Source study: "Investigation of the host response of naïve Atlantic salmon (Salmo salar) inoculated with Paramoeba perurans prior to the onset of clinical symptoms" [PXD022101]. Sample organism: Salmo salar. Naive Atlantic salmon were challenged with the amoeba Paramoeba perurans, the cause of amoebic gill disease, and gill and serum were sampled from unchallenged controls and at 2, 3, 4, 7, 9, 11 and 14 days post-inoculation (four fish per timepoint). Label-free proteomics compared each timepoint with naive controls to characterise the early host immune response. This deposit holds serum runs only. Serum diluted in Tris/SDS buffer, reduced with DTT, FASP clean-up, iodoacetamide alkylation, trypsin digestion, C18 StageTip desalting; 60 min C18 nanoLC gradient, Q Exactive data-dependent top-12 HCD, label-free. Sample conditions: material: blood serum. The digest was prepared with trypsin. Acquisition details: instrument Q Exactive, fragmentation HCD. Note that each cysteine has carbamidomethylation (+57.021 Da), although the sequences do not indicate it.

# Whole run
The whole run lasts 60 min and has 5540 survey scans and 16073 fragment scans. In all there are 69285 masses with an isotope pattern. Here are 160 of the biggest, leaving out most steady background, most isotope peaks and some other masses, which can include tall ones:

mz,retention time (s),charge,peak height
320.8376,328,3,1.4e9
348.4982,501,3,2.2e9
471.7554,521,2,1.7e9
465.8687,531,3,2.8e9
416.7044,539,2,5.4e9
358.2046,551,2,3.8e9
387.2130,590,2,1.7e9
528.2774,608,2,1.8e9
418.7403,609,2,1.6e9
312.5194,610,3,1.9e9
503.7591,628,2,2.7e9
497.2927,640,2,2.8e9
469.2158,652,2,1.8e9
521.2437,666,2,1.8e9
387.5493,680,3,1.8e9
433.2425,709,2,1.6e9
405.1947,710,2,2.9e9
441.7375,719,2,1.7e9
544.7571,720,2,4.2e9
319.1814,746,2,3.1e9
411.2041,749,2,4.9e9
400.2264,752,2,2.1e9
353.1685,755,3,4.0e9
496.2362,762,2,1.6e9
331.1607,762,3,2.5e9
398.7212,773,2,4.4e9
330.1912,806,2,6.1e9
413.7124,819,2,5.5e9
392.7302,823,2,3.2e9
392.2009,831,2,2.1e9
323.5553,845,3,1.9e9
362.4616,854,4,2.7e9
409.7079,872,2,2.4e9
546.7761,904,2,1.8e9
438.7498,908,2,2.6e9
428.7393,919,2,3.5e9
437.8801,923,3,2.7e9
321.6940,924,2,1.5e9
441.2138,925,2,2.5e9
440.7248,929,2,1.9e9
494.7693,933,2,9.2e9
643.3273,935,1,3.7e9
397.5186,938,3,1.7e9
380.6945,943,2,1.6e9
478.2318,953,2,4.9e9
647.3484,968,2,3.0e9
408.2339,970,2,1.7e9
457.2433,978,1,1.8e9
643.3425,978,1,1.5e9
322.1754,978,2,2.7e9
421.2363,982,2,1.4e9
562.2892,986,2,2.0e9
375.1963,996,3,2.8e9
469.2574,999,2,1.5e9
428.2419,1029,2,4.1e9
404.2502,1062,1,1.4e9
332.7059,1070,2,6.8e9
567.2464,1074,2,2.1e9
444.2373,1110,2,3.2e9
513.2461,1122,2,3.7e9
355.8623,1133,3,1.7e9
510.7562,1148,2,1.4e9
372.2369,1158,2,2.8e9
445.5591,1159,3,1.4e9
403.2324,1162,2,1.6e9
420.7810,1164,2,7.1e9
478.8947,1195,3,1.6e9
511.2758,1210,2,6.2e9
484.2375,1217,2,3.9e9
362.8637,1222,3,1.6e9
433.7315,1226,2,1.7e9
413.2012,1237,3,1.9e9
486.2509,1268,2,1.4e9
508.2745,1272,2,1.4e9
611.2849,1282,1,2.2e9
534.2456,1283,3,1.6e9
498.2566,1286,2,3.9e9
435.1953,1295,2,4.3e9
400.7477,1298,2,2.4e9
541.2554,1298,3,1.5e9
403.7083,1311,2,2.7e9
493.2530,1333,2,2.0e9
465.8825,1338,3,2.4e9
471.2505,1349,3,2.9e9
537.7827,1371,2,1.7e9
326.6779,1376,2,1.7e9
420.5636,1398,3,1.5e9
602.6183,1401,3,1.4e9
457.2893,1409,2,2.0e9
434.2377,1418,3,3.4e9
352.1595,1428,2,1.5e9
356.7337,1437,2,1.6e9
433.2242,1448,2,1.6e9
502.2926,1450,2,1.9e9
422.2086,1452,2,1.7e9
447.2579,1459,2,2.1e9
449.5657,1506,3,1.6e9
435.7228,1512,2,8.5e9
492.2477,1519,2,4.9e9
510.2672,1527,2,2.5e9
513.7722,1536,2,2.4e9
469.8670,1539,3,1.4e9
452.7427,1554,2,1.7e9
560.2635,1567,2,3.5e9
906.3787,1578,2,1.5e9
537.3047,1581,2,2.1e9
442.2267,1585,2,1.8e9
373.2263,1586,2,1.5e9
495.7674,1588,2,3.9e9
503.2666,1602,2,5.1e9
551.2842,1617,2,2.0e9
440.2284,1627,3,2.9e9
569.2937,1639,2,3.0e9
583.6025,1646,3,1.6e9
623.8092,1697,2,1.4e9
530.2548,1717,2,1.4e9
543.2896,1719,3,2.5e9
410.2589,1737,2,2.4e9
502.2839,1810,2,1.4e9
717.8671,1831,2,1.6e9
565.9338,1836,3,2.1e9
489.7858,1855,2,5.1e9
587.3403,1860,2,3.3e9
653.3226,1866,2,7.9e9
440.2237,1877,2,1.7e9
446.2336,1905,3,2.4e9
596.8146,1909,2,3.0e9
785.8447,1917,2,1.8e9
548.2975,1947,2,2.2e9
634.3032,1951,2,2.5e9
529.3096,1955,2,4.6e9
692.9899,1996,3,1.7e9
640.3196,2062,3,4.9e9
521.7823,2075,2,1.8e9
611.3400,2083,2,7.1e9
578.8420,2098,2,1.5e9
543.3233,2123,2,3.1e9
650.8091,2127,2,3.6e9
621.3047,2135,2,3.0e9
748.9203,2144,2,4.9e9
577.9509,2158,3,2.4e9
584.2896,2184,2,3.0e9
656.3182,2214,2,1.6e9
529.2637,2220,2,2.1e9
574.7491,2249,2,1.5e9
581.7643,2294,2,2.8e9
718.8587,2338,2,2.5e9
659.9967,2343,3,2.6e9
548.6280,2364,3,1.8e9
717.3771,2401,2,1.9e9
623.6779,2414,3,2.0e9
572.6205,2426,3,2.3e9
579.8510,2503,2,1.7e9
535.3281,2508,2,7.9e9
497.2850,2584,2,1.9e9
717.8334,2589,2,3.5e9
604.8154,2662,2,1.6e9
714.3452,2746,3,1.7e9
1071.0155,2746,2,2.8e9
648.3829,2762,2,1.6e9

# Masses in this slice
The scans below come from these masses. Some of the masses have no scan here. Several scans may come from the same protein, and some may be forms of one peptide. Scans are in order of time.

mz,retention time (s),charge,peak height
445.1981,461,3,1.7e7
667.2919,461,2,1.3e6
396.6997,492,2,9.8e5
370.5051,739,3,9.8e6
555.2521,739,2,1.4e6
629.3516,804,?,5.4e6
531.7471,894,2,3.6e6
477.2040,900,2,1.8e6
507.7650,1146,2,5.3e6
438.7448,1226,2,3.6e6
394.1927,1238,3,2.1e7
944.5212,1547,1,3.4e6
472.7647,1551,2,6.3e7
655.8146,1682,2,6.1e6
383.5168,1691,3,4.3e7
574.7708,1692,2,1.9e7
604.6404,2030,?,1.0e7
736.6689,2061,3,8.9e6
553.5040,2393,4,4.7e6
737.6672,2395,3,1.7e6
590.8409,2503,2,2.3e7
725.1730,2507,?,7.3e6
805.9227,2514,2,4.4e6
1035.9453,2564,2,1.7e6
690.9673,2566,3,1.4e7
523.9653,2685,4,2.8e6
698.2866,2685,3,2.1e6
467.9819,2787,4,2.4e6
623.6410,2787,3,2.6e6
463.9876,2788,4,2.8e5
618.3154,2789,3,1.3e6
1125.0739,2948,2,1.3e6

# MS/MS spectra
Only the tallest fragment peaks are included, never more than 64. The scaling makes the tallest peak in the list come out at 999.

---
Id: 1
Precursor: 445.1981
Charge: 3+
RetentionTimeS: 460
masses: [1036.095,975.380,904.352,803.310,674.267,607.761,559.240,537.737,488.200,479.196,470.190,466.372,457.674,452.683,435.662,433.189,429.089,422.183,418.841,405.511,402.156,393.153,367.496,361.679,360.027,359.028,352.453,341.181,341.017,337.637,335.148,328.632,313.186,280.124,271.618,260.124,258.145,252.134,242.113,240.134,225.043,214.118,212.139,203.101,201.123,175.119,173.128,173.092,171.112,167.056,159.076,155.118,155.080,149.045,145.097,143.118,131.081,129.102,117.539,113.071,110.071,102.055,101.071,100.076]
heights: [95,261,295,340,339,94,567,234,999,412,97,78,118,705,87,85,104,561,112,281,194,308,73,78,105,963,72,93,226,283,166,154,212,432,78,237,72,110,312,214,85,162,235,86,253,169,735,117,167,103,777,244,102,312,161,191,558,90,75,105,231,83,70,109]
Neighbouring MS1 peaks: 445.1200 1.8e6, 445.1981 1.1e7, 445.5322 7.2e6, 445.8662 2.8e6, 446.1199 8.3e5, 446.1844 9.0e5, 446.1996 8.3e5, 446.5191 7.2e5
First choice: TGTVATEDHSCR
Assignment confidence: high
Protein: Alpha-2-antiplasmin-like (LOC106603572, A0A1S3RM62)
Fragment ions: y(1) +R = 175.12; y(2) +C = 335.15; y(3) +S = 422.18; y(4) +H = 559.24; y(4)++ = 280.12; y(5) +D = 674.27; y(5)++ = 337.64; y(6) +E = 803.31; y(6)++ = 402.16; y(7) +T = 904.35; y(7)++ = 452.68; y(8)++ +A = 488.20; y(9)++ +V = 537.74; b(2) +TG = 159.08; b(3) +T = 260.12; y(5)-H2O++ = 328.63; y(6)-H2O++ = 393.15; y(8)-H2O++ = 479.20; y(11)-H2O++ = 607.76; b(3)-H2O = 242.11; b(4)-H2O = 341.18; a(2) = 131.08; internal-VA-CO = 143.12; internal-AT-CO = 145.10; internal-AT-H2O = 155.08; internal-VA = 171.11; internal-AT = 173.09; internal-TV-CO = 173.13; internal-TV = 201.12; internal-GTV-H2O = 240.13; internal-GTV = 258.15; immonium E = 102.06; immonium H = 110.07

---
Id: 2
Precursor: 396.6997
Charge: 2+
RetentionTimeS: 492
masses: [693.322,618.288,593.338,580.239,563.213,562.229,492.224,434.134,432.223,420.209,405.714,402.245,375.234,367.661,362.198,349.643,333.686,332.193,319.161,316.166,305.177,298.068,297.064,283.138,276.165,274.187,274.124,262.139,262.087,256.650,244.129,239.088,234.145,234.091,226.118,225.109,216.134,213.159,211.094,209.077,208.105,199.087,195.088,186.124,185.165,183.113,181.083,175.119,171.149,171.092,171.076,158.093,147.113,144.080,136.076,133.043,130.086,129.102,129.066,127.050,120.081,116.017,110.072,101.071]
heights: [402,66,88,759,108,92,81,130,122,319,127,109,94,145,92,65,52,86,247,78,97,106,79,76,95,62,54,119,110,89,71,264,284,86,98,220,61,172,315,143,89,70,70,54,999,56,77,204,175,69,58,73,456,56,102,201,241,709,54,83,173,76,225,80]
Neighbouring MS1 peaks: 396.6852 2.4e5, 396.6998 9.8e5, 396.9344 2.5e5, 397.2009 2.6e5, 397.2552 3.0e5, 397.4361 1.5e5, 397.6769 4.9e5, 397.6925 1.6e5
First choice: VLCTGDK
Assignment confidence: high
Protein: Peptidyl-prolyl cis-trans isomerase (ppia1, B5DG94)
Fragment ions: y(1) +K = 147.11; y(2) +D = 262.14; y(3) +G = 319.16; y(4) +T = 420.21; y(5) +C = 580.24; y(6) +L = 693.32; b(2) +VL = 213.16; y(1)-H2O = 129.10; y(1)-NH3 = 130.09; y(2)-H2O = 244.13; y(5)-H2O = 562.23; y(5)-NH3 = 563.21; a(2) = 185.17; internal-CTGD = 434.13; immonium C(cam) = 133.04

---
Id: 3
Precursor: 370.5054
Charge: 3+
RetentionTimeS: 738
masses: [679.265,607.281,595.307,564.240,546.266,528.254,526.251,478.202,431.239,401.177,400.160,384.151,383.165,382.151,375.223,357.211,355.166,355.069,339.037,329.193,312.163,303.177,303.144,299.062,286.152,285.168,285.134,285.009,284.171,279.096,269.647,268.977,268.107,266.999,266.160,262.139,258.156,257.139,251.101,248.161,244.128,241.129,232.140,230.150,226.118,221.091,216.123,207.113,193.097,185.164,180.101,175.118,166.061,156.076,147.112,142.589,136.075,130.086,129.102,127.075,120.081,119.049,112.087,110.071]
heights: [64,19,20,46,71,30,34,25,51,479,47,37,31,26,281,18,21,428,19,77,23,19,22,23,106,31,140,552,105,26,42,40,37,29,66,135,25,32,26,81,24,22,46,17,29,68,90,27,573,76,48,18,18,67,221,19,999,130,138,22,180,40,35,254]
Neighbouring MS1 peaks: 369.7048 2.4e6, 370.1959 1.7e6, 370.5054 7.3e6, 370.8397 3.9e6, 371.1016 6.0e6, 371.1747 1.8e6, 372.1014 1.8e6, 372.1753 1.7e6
First choice: REDYDFHK
Assignment confidence: high
Protein: Aminopeptidase W07G4.4 (LOC106580446, A0A1S3NP26)
Fragment ions: y(1) +K = 147.11; y(2) +H = 284.17; y(2)++ = 142.59; y(3) +F = 431.24; y(3)++ = 216.12; y(4) +D = 546.27; y(5)++ +Y = 355.17; b(2) +RE = 286.15; b(3) +D = 401.18; b(4) +Y = 564.24; b(5) +D = 679.27; y(1)-H2O = 129.10; y(1)-NH3 = 130.09; y(2)-H2O = 266.16; y(4)-H2O = 528.25; b(3)-H2O = 383.17; b(3)-NH3 = 384.15; a(2) = 258.16; internal-DY-CO = 251.10; internal-FH-CO = 257.14; internal-DY = 279.10; internal-FH = 285.13; internal-DFH = 400.16; immonium H = 110.07; immonium R-NH3 = 112.09; immonium F = 120.08; immonium Y = 136.08

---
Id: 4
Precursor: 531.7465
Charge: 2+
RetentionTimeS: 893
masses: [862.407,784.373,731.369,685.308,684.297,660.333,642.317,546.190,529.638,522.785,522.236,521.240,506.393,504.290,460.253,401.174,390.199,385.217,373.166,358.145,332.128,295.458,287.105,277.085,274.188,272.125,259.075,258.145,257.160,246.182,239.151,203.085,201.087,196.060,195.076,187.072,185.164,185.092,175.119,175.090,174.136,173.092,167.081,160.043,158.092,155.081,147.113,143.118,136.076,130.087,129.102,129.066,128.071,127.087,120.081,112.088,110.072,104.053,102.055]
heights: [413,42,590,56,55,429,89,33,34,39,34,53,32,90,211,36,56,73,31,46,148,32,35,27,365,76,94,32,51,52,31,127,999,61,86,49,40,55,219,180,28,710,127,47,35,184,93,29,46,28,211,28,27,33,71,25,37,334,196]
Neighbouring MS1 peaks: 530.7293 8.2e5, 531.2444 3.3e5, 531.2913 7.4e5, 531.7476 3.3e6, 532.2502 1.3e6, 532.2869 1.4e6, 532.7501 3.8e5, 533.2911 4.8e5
First choice: AEMAEAGEVR
Assignment confidence: high
Protein: Clusterin (LOC106607816, A0A1S3S8J7)
Fragment ions: y(1) +R = 175.12; y(2) +V = 274.19; y(4) +GE = 460.25; y(6) +EA = 660.33; y(7) +A = 731.37; y(8) +M = 862.41; b(2) +AE = 201.09; b(3) +M = 332.13; y(1)-NH3 = 158.09; y(2)-NH3 = 257.16; y(3)-H2O = 385.22; y(6)-H2O = 642.32; a(2) = 173.09; internal-AG = 129.07; internal-MA-CO = 175.09; internal-GE = 187.07; internal-MA = 203.09; internal-AEA = 272.13; immonium E = 102.06; immonium M = 104.05; immonium R-NH3 = 112.09

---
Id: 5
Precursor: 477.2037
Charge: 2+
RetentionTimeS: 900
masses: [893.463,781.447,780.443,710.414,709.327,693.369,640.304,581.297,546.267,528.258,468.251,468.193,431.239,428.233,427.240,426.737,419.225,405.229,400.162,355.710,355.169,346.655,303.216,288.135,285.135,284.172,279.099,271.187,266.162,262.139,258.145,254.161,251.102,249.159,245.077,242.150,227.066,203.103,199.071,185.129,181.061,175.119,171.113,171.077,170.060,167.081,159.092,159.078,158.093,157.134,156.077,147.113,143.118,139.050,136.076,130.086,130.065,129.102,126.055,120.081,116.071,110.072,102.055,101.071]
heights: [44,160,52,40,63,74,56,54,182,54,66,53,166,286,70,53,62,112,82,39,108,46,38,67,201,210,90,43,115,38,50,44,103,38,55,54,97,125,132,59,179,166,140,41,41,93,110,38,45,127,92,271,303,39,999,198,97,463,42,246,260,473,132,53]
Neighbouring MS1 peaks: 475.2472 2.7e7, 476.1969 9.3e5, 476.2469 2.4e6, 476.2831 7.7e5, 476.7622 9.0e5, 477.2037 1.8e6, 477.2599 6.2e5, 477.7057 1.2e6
Relative to scan 3, this peptide measures about 156.10 Da lighter. Recurring here: that scan's y(1), y(2), y(3), y(4) and y(5)++. Shifted by that mass: that scan's b(3) to 245.08 (b(2) here).
First choice: EDYDFHK
Assignment confidence: high
Protein: Aminopeptidase W07G4.4 (LOC106580446, A0A1S3NP26)
Fragment ions: y(1) +K = 147.11; y(2) +H = 284.17; y(3) +F = 431.24; y(4) +D = 546.27; y(5) +Y = 709.33; y(5)++ = 355.17; b(2) +ED = 245.08; y(1)-H2O = 129.10; y(1)-NH3 = 130.09; y(2)-H2O = 266.16; y(4)-H2O = 528.26; y(5)-NH3++ = 346.66; b(2)-H2O = 227.07; a(1) = 102.06; precursor-H2O++ = 468.19; internal-DY-CO = 251.10; internal-DY = 279.10; internal-FH = 285.14; internal-DFH = 400.16; immonium H = 110.07; immonium F = 120.08; immonium Y = 136.08

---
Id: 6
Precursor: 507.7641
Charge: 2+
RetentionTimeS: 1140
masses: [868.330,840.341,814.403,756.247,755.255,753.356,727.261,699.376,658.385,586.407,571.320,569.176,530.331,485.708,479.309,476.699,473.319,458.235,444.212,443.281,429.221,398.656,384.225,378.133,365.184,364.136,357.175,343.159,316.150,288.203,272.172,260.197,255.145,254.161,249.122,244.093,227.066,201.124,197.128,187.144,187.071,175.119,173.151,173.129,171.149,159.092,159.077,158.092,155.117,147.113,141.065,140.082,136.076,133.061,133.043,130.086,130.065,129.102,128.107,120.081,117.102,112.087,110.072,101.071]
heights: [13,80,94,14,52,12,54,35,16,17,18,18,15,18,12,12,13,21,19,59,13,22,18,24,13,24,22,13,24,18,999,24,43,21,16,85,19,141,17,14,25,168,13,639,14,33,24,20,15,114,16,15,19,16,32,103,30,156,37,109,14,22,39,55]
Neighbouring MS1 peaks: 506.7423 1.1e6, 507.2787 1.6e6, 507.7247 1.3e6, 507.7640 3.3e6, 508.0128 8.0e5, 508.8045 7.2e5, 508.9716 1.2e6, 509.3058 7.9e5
First choice: TVDQLADPR
Assignment confidence: high
Protein: Interleukin 1 receptor accessory protein (il-1racp, Q70YG5)
Fragment ions: y(1) +R = 175.12; y(2) +P = 272.17; y(4) +AD = 458.24; y(5) +L = 571.32; y(6) +Q = 699.38; y(7) +D = 814.40; b(2) +TV = 201.12; b(3) +D = 316.15; b(4) +Q = 444.21; y(1)-NH3 = 158.09; y(2)-H2O = 254.16; y(2)-NH3 = 255.15; a(2) = 173.13; internal-AD-CO = 159.08; internal-AD = 187.07; internal-DQ = 244.09; internal-VDQ = 343.16; internal-DQL = 357.18; immonium Q = 101.07; immonium R-NH3 = 112.09

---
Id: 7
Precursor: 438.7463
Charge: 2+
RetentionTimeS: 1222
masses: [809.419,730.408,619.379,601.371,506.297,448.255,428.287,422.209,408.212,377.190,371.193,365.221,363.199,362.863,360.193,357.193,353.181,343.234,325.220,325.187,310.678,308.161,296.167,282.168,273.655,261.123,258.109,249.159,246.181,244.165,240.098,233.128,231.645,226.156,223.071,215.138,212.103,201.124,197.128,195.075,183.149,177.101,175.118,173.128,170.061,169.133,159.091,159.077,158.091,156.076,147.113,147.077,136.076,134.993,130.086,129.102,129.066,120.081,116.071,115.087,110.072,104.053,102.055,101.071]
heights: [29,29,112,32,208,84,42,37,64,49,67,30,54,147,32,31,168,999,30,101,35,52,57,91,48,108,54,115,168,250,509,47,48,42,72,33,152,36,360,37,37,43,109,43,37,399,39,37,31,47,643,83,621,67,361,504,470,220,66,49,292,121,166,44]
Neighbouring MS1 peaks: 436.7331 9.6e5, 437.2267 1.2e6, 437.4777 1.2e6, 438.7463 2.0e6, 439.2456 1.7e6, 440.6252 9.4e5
First choice: EQLYPVK
Assignment confidence: high
Protein: Interleukin 1 receptor accessory protein (il-1racp, Q70YG5)
Fragment ions: y(1) +K = 147.11; y(2) +V = 246.18; y(3) +P = 343.23; y(4) +Y = 506.30; y(5) +L = 619.38; b(2) +EQ = 258.11; b(3) +L = 371.19; y(1)-H2O = 129.10; y(1)-NH3 = 130.09; y(3)-H2O = 325.22; y(6)-NH3 = 730.41; b(2)-H2O = 240.10; b(3)-H2O = 353.18; a(1) = 102.06; internal-PV-CO = 169.13; internal-PV = 197.13; internal-YP-CO = 233.13; internal-YP = 261.12; internal-YPV = 360.19; immonium Q = 101.07; immonium Y = 136.08

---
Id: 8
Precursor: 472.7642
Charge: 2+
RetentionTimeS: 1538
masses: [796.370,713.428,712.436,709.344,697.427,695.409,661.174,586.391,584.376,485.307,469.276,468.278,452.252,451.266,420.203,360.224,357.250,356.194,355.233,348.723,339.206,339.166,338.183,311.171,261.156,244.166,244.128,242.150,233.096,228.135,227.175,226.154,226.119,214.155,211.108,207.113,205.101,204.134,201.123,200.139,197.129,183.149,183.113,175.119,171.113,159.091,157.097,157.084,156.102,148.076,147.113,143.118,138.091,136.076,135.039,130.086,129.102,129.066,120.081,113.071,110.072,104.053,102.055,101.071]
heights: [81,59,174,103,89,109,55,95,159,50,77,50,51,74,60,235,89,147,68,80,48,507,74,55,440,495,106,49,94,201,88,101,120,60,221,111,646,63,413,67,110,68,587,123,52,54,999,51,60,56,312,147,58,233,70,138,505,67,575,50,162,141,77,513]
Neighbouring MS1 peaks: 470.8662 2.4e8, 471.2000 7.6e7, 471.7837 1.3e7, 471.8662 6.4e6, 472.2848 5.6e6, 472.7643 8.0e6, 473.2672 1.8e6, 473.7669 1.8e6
First choice: TMQVQLPK
Assignment confidence: high
Protein: Alpha-2-antiplasmin-like (LOC106603572, A0A1S3RM62)
Fragment ions: y(1) +K = 147.11; y(2) +P = 244.17; y(3) +L = 357.25; y(4) +Q = 485.31; y(5) +V = 584.38; y(6) +Q = 712.44; b(2) +TM = 233.10; y(1)-H2O = 129.10; y(1)-NH3 = 130.09; y(2)-H2O = 226.15; y(4)-NH3 = 468.28; y(6)-NH3 = 695.41; a(2) = 205.10; internal-QVQ = 356.19; internal-QVQL = 469.28; immonium Q = 101.07; immonium M = 104.05

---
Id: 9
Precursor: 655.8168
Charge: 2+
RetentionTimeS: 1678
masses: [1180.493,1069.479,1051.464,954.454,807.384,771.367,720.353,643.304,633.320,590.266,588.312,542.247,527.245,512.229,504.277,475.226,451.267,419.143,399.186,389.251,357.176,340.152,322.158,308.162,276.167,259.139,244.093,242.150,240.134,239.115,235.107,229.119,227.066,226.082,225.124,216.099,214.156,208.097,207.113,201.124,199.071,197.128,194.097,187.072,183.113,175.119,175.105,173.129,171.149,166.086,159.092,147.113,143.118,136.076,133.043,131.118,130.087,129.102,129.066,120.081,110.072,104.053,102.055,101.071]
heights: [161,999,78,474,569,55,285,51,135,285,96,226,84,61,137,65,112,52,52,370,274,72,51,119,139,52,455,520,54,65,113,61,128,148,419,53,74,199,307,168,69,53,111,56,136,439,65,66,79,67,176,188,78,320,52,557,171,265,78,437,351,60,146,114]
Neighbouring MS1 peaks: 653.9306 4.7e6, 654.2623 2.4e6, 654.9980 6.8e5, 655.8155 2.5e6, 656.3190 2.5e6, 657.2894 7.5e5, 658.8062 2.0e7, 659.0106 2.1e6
First choice: IQDFSSEDLTR
Assignment confidence: high
Protein: Interleukin 1 receptor accessory protein (il-1racp, Q70YG5)
Fragment ions: y(1) +R = 175.12; y(2) +T = 276.17; y(3) +L = 389.25; y(4) +D = 504.28; y(5) +E = 633.32; y(6) +S = 720.35; y(7) +S = 807.38; y(8) +F = 954.45; y(9) +D = 1069.48; b(2) +IQ = 242.15; b(3) +D = 357.18; y(2)-NH3 = 259.14; y(5)-H2O++ = 308.16; y(9)-H2O = 1051.46; y(10)-H2O++ = 590.27; b(2)-NH3 = 225.12; b(3)-NH3 = 340.15; a(2) = 214.16; internal-DL-CO = 201.12; internal-FS-CO = 207.11; internal-QD-CO = 216.10; internal-DL = 229.12; internal-FS = 235.11; internal-QD = 244.09; internal-SSED = 419.14; immonium Q = 101.07; immonium E = 102.06; immonium F = 120.08

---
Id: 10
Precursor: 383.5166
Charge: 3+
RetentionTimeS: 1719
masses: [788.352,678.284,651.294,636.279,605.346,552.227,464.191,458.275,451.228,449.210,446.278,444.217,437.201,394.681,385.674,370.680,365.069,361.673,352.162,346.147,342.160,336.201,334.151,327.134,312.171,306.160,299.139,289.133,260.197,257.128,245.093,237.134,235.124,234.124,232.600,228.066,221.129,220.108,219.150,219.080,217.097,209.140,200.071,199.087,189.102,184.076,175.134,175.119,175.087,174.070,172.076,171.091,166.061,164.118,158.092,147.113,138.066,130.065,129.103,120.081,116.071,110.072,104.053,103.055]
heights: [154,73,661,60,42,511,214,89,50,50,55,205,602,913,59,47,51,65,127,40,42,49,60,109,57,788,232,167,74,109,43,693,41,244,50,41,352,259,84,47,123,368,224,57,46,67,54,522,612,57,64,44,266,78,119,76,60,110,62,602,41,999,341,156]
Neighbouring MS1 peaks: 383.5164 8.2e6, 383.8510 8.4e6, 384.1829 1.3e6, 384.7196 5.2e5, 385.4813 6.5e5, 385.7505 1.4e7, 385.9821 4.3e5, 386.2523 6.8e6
First choice: NFVHVDMMR
Assignment confidence: high
Protein: Alpha-2-antiplasmin-like (LOC106603572, A0A1S3RM62)
Fragment ions: y(1) +R = 175.12; y(2) +M = 306.16; y(3) +M = 437.20; y(4) +D = 552.23; y(5) +V = 651.29; y(6) +H = 788.35; y(6)++ = 394.68; y(7)++ +V = 444.22; y(1)-NH3 = 158.09; y(2)-NH3 = 289.13; y(6)-H2O++ = 385.67; b(2)-NH3 = 245.09; a(2) = 234.12; internal-VH-CO = 209.14; internal-VH = 237.13; internal-VHV = 336.20; internal-HVD = 352.16; internal-VHVD = 451.23; immonium M = 104.05; immonium H = 110.07; immonium F = 120.08

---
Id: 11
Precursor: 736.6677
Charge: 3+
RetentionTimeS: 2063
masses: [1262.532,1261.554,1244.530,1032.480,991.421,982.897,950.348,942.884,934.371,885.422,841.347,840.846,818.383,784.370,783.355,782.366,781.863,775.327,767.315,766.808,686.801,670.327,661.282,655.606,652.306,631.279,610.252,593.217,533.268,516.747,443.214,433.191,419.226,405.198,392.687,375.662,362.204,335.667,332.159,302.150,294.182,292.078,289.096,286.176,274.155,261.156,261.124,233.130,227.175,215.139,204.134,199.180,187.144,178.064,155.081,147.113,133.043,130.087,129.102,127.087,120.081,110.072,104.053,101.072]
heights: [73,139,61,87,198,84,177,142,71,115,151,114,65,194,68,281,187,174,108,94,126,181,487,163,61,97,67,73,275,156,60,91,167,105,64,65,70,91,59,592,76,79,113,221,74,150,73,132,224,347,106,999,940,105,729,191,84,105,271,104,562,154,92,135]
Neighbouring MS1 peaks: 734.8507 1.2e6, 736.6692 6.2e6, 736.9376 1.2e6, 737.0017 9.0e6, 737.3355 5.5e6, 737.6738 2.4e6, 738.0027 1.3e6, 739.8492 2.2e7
First choice: IIPGFMCQGGDFTNHNGTGGK
Assignment confidence: high
Protein: Peptidyl-prolyl cis-trans isomerase (ppia1, B5DG94)
Fragment ions: y(1) +K = 147.11; y(2) +G = 204.13; y(3) +G = 261.16; y(4) +T = 362.20; y(5) +G = 419.23; y(6) +N = 533.27; y(7) +H = 670.33; y(7)++ = 335.67; y(8) +N = 784.37; y(8)++ = 392.69; y(9) +T = 885.42; y(9)++ = 443.21; y(10) +F = 1032.48; y(10)++ = 516.75; y(13) +GGD = 1261.55; y(13)++ = 631.28; y(15)++ +CQ = 775.33; y(16)++ +M = 840.85; y(18)++ +GF = 942.88; y(19)++ +P = 991.42; y(19)+++ = 661.28; b(2) +II = 227.18; y(1)-H2O = 129.10; y(1)-NH3 = 130.09; y(13)-NH3 = 1244.53; y(14)-NH3++ = 686.80; y(15)-NH3++ = 766.81; y(18)-NH3++ = 934.37; y(19)-NH3++ = 982.90; a(2) = 199.18; internal-PG-CO = 127.09; internal-PG = 155.08; internal-CQ = 289.10; internal-MC = 292.08; internal-PGF = 302.15; internal-PGFM = 433.19; internal-PGFMC = 593.22; immonium Q = 101.07; immonium M = 104.05; immonium H = 110.07; immonium F = 120.08; immonium C(cam) = 133.04; y(15)-NH3++ M+1 = 767.32; y(16)++ M+1 = 841.35

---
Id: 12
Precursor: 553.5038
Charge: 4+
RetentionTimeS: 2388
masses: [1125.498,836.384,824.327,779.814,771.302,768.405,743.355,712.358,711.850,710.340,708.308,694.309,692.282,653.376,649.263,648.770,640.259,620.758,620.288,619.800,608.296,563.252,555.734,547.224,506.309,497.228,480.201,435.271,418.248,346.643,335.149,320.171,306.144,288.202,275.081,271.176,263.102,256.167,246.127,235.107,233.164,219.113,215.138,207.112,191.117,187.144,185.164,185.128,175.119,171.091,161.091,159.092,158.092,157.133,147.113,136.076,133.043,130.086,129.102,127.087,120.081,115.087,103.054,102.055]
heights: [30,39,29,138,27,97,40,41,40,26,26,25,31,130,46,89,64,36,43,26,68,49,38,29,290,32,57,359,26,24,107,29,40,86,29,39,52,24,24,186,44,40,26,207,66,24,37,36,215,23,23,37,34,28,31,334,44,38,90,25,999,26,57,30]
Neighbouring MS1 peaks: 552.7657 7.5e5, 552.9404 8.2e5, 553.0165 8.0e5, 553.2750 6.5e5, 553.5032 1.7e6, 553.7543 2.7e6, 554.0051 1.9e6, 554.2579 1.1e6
First choice: RYCKPMCNEGFDFAFLR
Assignment confidence: high
Protein: Uncharacterized protein si:ch1073-126c3.2 (si:ch1073-126c3.2, A0A1S3SDM0)
Fragment ions: y(1) +R = 175.12; y(2) +L = 288.20; y(3) +F = 435.27; y(4) +A = 506.31; y(5) +F = 653.38; y(6) +D = 768.41; b(2) +RY = 320.17; b(3) +C = 480.20; b(4) +K = 608.30; b(6) +PM = 836.38; b(8)++ +CN = 555.73; b(10)++ +EG = 648.77; b(12)++ +FD = 779.81; y(1)-NH3 = 158.09; y(2)-NH3 = 271.18; y(3)-NH3 = 418.25; b(8)-NH3++ = 547.22; b(10)-NH3++ = 640.26; b(12)-NH3++ = 771.30; internal-FA-CO = 191.12; internal-FA = 219.11; internal-FD-CO = 235.11; internal-FD = 263.10; internal-CN = 275.08; immonium E = 102.06; immonium F = 120.08; immonium C(cam) = 133.04; immonium Y = 136.08

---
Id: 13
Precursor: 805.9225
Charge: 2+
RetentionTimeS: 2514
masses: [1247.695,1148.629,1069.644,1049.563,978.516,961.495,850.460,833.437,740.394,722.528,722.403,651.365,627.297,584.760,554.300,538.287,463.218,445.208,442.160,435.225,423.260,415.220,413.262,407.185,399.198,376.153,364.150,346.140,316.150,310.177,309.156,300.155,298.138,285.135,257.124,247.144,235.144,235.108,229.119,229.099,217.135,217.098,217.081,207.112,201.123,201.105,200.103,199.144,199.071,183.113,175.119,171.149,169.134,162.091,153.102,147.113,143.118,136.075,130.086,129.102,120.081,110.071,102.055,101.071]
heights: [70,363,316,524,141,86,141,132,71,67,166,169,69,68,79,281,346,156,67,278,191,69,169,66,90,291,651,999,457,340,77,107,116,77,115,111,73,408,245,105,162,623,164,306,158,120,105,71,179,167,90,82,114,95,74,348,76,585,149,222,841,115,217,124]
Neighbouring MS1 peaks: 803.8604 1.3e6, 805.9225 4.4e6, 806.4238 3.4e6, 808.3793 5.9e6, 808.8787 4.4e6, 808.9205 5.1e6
First choice: FSEVVAQQALDLYK
Assignment confidence: high
Protein: Clusterin (LOC106607816, A0A1S3S8J7)
Fragment ions: y(1) +K = 147.11; y(2) +Y = 310.18; y(3) +L = 423.26; y(4) +D = 538.29; y(5) +L = 651.37; y(6) +A = 722.40; y(7) +Q = 850.46; y(8) +Q = 978.52; y(9) +A = 1049.56; y(10) +V = 1148.63; y(11) +V = 1247.70; b(2) +FS = 235.11; b(3) +E = 364.15; b(4) +V = 463.22; y(1)-H2O = 129.10; y(1)-NH3 = 130.09; y(7)-NH3 = 833.44; y(8)-NH3 = 961.50; b(2)-H2O = 217.10; b(3)-H2O = 346.14; b(4)-H2O = 445.21; a(2) = 207.11; a(4) = 435.23; internal-VV-CO = 171.15; internal-SE-H2O = 199.07; internal-VV = 199.14; internal-AQ = 200.10; internal-EV-CO = 201.12; internal-SE = 217.08; internal-EV = 229.12; internal-QQ = 257.12; internal-SEV-H2O = 298.14; internal-ALD = 300.16; internal-SEV = 316.15; internal-AQQA = 399.20; internal-SEVV = 415.22; immonium Q = 101.07; immonium E = 102.06; immonium F = 120.08; immonium Y = 136.08

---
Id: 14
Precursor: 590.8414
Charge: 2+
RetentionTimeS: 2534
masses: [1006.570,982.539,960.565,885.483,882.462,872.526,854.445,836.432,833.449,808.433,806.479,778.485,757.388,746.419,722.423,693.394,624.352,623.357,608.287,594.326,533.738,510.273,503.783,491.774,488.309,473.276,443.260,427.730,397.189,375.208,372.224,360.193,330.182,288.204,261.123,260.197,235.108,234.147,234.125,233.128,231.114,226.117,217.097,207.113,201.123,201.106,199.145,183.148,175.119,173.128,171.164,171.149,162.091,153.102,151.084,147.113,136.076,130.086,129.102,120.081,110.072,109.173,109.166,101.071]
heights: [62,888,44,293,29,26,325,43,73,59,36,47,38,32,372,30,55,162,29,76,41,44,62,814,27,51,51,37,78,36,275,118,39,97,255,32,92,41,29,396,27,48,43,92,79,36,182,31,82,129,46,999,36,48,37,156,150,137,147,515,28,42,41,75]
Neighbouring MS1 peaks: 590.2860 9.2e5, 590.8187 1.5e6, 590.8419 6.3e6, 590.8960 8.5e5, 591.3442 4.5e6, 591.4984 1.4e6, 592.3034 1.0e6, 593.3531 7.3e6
First choice: unknown

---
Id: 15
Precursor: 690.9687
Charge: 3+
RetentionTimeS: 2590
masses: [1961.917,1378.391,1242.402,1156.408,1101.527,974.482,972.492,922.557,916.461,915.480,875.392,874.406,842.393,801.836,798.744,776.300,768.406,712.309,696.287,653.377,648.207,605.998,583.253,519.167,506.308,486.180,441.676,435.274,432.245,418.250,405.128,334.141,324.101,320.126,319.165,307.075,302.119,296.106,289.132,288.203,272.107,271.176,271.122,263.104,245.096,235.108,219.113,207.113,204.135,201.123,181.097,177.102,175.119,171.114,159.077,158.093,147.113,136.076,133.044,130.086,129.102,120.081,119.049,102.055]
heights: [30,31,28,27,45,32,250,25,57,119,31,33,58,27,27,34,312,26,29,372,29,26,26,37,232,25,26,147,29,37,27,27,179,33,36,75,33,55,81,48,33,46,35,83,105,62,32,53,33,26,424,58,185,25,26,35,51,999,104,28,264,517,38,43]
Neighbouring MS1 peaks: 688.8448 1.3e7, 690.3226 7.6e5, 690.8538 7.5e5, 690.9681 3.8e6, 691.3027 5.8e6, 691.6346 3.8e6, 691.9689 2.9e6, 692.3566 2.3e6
Compared with scan 12, the neutral mass is about 140.10 Da lighter. The peaks in common include scan 12's y(1), y(2), y(3), y(4), y(5) and y(6). Shifted by that mass: that scan's b(6) to 696.29 (b(5) here).
First choice: YCKPM(+15.99)CNEGFDFAFLR
Assignment confidence: high
Protein: Uncharacterized protein si:ch1073-126c3.2 (si:ch1073-126c3.2, A0A1S3SDM0)
Fragment ions: y(1) +R = 175.12; y(2) +L = 288.20; y(3) +F = 435.27; y(4) +A = 506.31; y(5) +F = 653.38; y(6) +D = 768.41; y(7) +F = 915.48; y(8) +G = 972.49; y(9) +E = 1101.53; y(14)++ = 874.41; b(2) +YC = 324.10; b(5) +KPM(+15.99) = 696.29; b(9) = 1156.41; y(1)-NH3 = 158.09; y(2)-NH3 = 271.18; y(3)-NH3 = 418.25; y(13)-NH3++ = 801.84; a(2) = 296.11; internal-FA = 219.11; internal-FD-CO = 235.11; internal-PM(+15.99) = 245.10; internal-FD = 263.10; internal-CK = 289.13; internal-GFD = 320.13; internal-EGF = 334.14; internal-PM(+15.99)C = 405.13; internal-PM(+15.99)CN = 519.17; internal-PM(+15.99)CNE = 648.21; immonium E = 102.06; immonium F = 120.08; immonium C(cam) = 133.04; immonium Y = 136.08

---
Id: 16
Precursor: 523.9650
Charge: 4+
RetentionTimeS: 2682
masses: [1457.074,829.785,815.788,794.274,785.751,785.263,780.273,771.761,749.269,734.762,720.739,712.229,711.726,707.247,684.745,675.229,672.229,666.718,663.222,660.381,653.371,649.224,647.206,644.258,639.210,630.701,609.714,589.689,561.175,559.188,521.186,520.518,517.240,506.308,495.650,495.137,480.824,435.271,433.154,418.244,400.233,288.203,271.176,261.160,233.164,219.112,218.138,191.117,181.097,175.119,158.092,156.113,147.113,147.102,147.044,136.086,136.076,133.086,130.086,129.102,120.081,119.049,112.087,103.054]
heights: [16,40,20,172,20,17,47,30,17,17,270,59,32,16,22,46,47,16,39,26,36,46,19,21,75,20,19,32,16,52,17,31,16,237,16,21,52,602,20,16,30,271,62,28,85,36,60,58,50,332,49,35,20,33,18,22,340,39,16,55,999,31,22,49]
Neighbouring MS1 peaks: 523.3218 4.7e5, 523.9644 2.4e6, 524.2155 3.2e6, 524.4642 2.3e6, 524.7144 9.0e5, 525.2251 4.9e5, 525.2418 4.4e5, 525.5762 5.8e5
Compared with scan 15, the neutral mass is about 21.95 Da heavier. Shared peaks include that scan's y(1), y(2), y(3), y(4) and y(5).
First choice: YCKPMCNEGFDFAFLR and a calcium ion in place of two protons (+37.947 Da), position not fixed by the fragments
Assignment confidence: fairly high
Protein: Uncharacterized protein si:ch1073-126c3.2 (si:ch1073-126c3.2, A0A1S3SDM0)
Fragment ions: y(1) +R = 175.12; y(2) +L = 288.20; y(3) +F = 435.27; y(3)++ = 218.14; y(4) +A = 506.31; y(5) +F = 653.37; b(8)++ = 561.18; b(9)++ +G = 589.69; b(10)++ +F = 663.22; b(11)++ +D = 720.74; b(12)++ +F = 794.27; b(13)++ +A = 829.79; y(1)-NH3 = 158.09; y(2)-NH3 = 271.18; y(3)-NH3 = 418.24; b(11)-H2O++ = 711.73; b(11)-NH3++ = 712.23; b(12)-H2O++ = 785.26; b(12)-NH3++ = 785.75; internal-FA-CO = 191.12; internal-FA = 219.11; internal-FL-CO = 233.16; internal-FL = 261.16; immonium R-NH3 = 112.09; immonium F = 120.08; immonium Y = 136.08

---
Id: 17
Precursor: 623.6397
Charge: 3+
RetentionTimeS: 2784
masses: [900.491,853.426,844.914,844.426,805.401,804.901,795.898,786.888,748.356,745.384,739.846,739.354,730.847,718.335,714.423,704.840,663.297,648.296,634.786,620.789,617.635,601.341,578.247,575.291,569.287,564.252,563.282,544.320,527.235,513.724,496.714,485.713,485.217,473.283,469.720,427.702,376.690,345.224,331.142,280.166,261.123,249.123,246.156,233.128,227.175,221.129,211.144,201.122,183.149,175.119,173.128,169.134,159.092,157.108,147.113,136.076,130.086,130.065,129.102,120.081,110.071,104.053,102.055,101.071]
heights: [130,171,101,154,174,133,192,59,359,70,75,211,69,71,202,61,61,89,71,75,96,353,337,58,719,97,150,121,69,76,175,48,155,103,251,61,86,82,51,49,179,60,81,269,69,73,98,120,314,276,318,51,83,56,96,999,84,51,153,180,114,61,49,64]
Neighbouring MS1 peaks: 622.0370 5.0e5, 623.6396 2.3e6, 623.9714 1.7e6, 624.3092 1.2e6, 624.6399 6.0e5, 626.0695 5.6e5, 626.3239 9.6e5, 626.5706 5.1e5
First choice: YPLSLLEDGELGAQVAR, carrying a calcium ion in place of two protons (+37.947 Da) at an undetermined site
Assignment confidence: fairly high
Protein: Alpha-2-antiplasmin-like (LOC106603572, A0A1S3RM62)
Fragment ions: y(1) +R = 175.12; y(2) +A = 246.16; y(3) +V = 345.22; y(4) +Q = 473.28; y(5) +A = 544.32; y(6) +G = 601.34; y(7) +L = 714.42; y(9) +GE = 900.49; y(10)++ +D(+37.95) = 527.24; y(12)++ +LE = 648.30; y(13)++ +L = 704.84; y(14)++ +S = 748.36; y(15)++ +L = 804.90; y(16)++ +P = 853.43; y(16)+++ = 569.29; b(2) +YP = 261.12; y(1)-H2O = 157.11; y(14)-H2O++ = 739.35; y(14)-NH3++ = 739.85; y(15)-H2O++ = 795.90; y(16)-H2O++ = 844.43; y(16)-NH3++ = 844.91; a(2) = 233.13; precursor-H2O+++ = 617.64; internal-LS-CO = 173.13; internal-PL-CO = 183.15; internal-LS = 201.12; internal-PL = 211.14; internal-LL = 227.18; immonium Q = 101.07; immonium E = 102.06; immonium Y = 136.08; y(15)++ M+1 = 805.40

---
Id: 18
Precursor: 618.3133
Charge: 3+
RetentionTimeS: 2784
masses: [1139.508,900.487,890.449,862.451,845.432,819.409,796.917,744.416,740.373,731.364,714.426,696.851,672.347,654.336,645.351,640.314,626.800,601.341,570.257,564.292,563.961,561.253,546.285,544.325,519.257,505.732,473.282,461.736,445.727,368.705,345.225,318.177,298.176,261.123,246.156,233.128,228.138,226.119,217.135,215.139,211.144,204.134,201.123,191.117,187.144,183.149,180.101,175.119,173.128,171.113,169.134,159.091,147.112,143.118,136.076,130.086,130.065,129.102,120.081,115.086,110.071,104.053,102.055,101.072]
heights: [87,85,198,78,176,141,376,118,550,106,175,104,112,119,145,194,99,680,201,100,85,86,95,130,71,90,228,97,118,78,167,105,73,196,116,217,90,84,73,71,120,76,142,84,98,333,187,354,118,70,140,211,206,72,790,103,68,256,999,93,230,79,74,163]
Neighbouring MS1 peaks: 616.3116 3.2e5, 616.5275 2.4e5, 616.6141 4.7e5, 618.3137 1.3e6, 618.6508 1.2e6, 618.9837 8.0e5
Against scan 17, this peptide measures about 15.98 Da lighter. Shared peaks include scan 17's y(1), y(2), y(3), y(4), y(5), y(6), y(7) and y(9). Moved by the same mass, divided by the ion's charge: that scan's y(10)++ to 519.26, y(12)++ to 640.31, y(13)++ to 696.85, y(14)++ to 740.37, y(15)++ to 796.92.
First choice: YPLSLLEDGELGAQVAR and a sodium ion in place of a proton (+21.982 Da), position not fixed by the fragments
Assignment confidence: fairly high
Protein: Alpha-2-antiplasmin-like (LOC106603572, A0A1S3RM62)
Fragment ions: y(1) +R = 175.12; y(2) +A = 246.16; y(3) +V = 345.23; y(4) +Q = 473.28; y(5) +A = 544.33; y(6) +G = 601.34; y(7) +L = 714.43; y(9) +GE = 900.49; y(10)++ +D(+21.98) = 519.26; y(12)++ +LE = 640.31; y(13)++ +L = 696.85; y(14)++ +S = 740.37; y(15)++ +L = 796.92; y(16)++ +P = 845.43; y(16)+++ = 563.96; b(2) +YP = 261.12; y(14)-H2O++ = 731.36; a(2) = 233.13; internal-LG-CO = 143.12; internal-LG = 171.11; internal-LS-CO = 173.13; internal-PL-CO = 183.15; internal-LS = 201.12; internal-PL = 211.14; internal-PLS = 298.18; immonium Q = 101.07; immonium E = 102.06; immonium Y = 136.08; y(16)+++ M+1 = 564.29

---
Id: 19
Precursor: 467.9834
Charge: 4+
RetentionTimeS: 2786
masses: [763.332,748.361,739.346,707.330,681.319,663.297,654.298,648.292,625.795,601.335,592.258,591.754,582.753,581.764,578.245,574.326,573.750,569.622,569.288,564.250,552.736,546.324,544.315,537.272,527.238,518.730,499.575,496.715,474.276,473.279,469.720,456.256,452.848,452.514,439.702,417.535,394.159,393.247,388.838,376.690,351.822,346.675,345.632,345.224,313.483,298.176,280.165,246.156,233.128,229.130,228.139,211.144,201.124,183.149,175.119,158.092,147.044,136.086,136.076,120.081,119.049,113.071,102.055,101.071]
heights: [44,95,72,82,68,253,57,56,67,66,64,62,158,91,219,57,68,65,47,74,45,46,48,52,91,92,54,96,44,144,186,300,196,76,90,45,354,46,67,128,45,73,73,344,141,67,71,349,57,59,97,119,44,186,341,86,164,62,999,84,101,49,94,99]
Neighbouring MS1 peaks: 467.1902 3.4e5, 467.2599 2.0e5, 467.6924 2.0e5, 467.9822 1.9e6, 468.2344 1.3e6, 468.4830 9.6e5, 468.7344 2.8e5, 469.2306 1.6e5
Same neutral mass as scan 17, in a different charge state and at about the same time. A modification may sit on another residue here, which would move the fragments between the two sites. The peaks in common include that scan's y(2), y(3), y(4), y(5), y(6), y(10)++, y(12)++ and y(14)++.
First choice: YPLSLLEDGELGAQVAR and a potassium ion in place of a proton (+37.956 Da), position not fixed by the fragments
Assignment confidence: fairly high
Protein: Alpha-2-antiplasmin-like (LOC106603572, A0A1S3RM62)
Fragment ions: y(1) +R = 175.12; y(2) +A = 246.16; y(3) +V = 345.22; y(4) +Q = 473.28; y(5) +A = 544.32; y(6) +G = 601.34; y(9)++ +GE(+37.96)L = 469.72; y(10)++ +D = 527.24; y(11)++ +E = 591.75; y(12)++ +L = 648.29; y(14)++ +SL = 748.36; b(5) = 574.33; y(1)-NH3 = 158.09; y(2)-NH3 = 229.13; y(4)-NH3 = 456.26; y(10)-NH3++ = 518.73; y(11)-H2O++ = 582.75; y(14)-H2O++ = 739.35; a(2) = 233.13; a(5) = 546.32; internal-PL-CO = 183.15; internal-LS = 201.12; internal-PL = 211.14; internal-PLS-H2O = 280.17; internal-PLS = 298.18; immonium Q = 101.07; immonium E = 102.06; immonium Y = 136.08; y(11)++ M+1 = 592.26

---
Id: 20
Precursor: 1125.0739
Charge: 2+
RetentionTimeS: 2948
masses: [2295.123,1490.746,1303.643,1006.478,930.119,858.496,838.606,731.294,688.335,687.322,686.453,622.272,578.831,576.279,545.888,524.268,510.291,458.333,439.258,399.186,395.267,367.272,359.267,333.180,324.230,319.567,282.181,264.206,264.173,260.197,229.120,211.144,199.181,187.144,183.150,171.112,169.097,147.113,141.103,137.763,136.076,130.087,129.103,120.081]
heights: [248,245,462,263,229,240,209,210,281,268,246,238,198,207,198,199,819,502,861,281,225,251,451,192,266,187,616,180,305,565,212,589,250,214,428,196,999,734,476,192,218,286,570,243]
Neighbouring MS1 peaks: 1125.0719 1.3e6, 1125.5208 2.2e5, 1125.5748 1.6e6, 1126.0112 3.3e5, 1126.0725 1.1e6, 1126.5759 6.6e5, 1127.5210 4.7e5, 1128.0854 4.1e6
First choice: APLLDYSSVDCGLGDEVVVLK
Assignment confidence: high
Protein: Aminopeptidase W07G4.4 (LOC106580446, A0A1S3NP26)
Fragment ions: y(1) +K = 147.11; y(2) +L = 260.20; y(3) +V = 359.27; y(4) +V = 458.33; y(6) +EV = 686.45; y(8) +GD = 858.50; y(12) = 1303.64; b(2) +AP = 169.10; b(3) +L = 282.18; b(4) +L = 395.27; b(5) +D = 510.29; y(1)-H2O = 129.10; y(1)-NH3 = 130.09; b(3)-H2O = 264.17; a(2) = 141.10; a(4) = 367.27; internal-GL = 171.11; internal-PL-CO = 183.15; internal-PL = 211.14; internal-LD = 229.12; internal-PLL = 324.23; internal-PLLD = 439.26; immonium Y = 136.08

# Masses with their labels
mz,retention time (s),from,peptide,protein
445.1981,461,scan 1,TGTVATEDHSCR,Alpha-2-antiplasmin-like (A0A1S3RM62)
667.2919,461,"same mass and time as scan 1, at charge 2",TGTVATEDHSCR,Alpha-2-antiplasmin-like (A0A1S3RM62)
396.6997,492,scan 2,VLCTGDK,ppia1
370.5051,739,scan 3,REDYDFHK,Aminopeptidase W07G4.4 (A0A1S3NP26)
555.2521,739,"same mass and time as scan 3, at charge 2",REDYDFHK,Aminopeptidase W07G4.4 (A0A1S3NP26)
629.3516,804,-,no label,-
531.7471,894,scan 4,AEMAEAGEVR,Clusterin (A0A1S3S8J7)
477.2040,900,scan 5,EDYDFHK,Aminopeptidase W07G4.4 (A0A1S3NP26)
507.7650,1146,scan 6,TVDQLADPR,il-1racp
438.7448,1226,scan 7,EQLYPVK,il-1racp
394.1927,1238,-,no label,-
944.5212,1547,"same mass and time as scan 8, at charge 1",TMQVQLPK,Alpha-2-antiplasmin-like (A0A1S3RM62)
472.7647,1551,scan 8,TMQVQLPK,Alpha-2-antiplasmin-like (A0A1S3RM62)
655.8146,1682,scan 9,IQDFSSEDLTR,il-1racp
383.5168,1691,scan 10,NFVHVDMMR,Alpha-2-antiplasmin-like (A0A1S3RM62)
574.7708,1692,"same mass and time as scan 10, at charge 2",NFVHVDMMR,Alpha-2-antiplasmin-like (A0A1S3RM62)
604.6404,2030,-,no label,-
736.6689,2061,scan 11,IIPGFMCQGGDFTNHNGTGGK,ppia1
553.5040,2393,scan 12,RYCKPMCNEGFDFAFLR,Uncharacterized protein si:ch1073-126c3.2 (A0A1S3SDM0)
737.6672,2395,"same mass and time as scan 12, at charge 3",RYCKPMCNEGFDFAFLR,Uncharacterized protein si:ch1073-126c3.2 (A0A1S3SDM0)
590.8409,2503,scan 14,no label,-
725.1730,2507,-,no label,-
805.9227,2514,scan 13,FSEVVAQQALDLYK,Clusterin (A0A1S3S8J7)
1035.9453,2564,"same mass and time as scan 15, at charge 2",YCKPM(+15.99)CNEGFDFAFLR,Uncharacterized protein si:ch1073-126c3.2 (A0A1S3SDM0)
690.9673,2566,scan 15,YCKPM(+15.99)CNEGFDFAFLR,Uncharacterized protein si:ch1073-126c3.2 (A0A1S3SDM0)
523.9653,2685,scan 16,"YCKPMCNEGFDFAFLR and a calcium ion in place of two protons (+37.947 Da), position not fixed by the fragments",Uncharacterized protein si:ch1073-126c3.2 (A0A1S3SDM0)
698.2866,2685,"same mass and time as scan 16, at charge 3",YCKPMCNEGFDFAFLR + a calcium ion in place of two protons (+37.947 Da) (site open),Uncharacterized protein si:ch1073-126c3.2 (A0A1S3SDM0)
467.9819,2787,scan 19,YPLSLLEDGELGAQVAR with a potassium ion in place of a proton (+37.956 Da) (unlocalised),Alpha-2-antiplasmin-like (A0A1S3RM62)
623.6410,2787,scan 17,"YPLSLLEDGELGAQVAR and a calcium ion in place of two protons (+37.947 Da), position not fixed by the fragments",Alpha-2-antiplasmin-like (A0A1S3RM62)
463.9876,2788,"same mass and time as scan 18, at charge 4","YPLSLLEDGELGAQVAR, carrying a sodium ion in place of a proton (+21.982 Da) at an undetermined site",Alpha-2-antiplasmin-like (A0A1S3RM62)
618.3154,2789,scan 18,"YPLSLLEDGELGAQVAR plus a sodium ion in place of a proton (+21.982 Da), site not determined",Alpha-2-antiplasmin-like (A0A1S3RM62)
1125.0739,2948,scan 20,APLLDYSSVDCGLGDEVVVLK,Aminopeptidase W07G4.4 (A0A1S3NP26)

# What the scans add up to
- Scans 1, 8, 10, 17, 18 and 19: 4 peptides of Alpha-2-antiplasmin-like (LOC106603572, A0A1S3RM62). These scans cover residues 22-33, 219-227, 231-247 and 289-296 of its 501 residues.
- Scans 2 and 11: 2 peptides of Peptidyl-prolyl cis-trans isomerase (ppia1, B5DG94). These scans cover residues 38-44 and 56-76 of its 164 residues.
- Scans 3, 5 and 20: 3 peptides of Aminopeptidase W07G4.4 (LOC106580446, A0A1S3NP26). These scans cover residues 41-61 and 427-434 of its 516 residues.
- Scans 4 and 13: 2 peptides of Clusterin (LOC106607816, A0A1S3S8J7). These scans cover residues 227-236 and 448-461 of its 468 residues.
- Scans 6, 7 and 9: 3 peptides of Interleukin 1 receptor accessory protein (il-1racp, Q70YG5). These scans cover residues 267-273, 303-311 and 334-344 of its 568 residues.
- Scans 12, 15 and 16: 2 peptides of Uncharacterized protein si:ch1073-126c3.2 (si:ch1073-126c3.2, A0A1S3SDM0). These scans cover residues 118-134 of its 220 residues.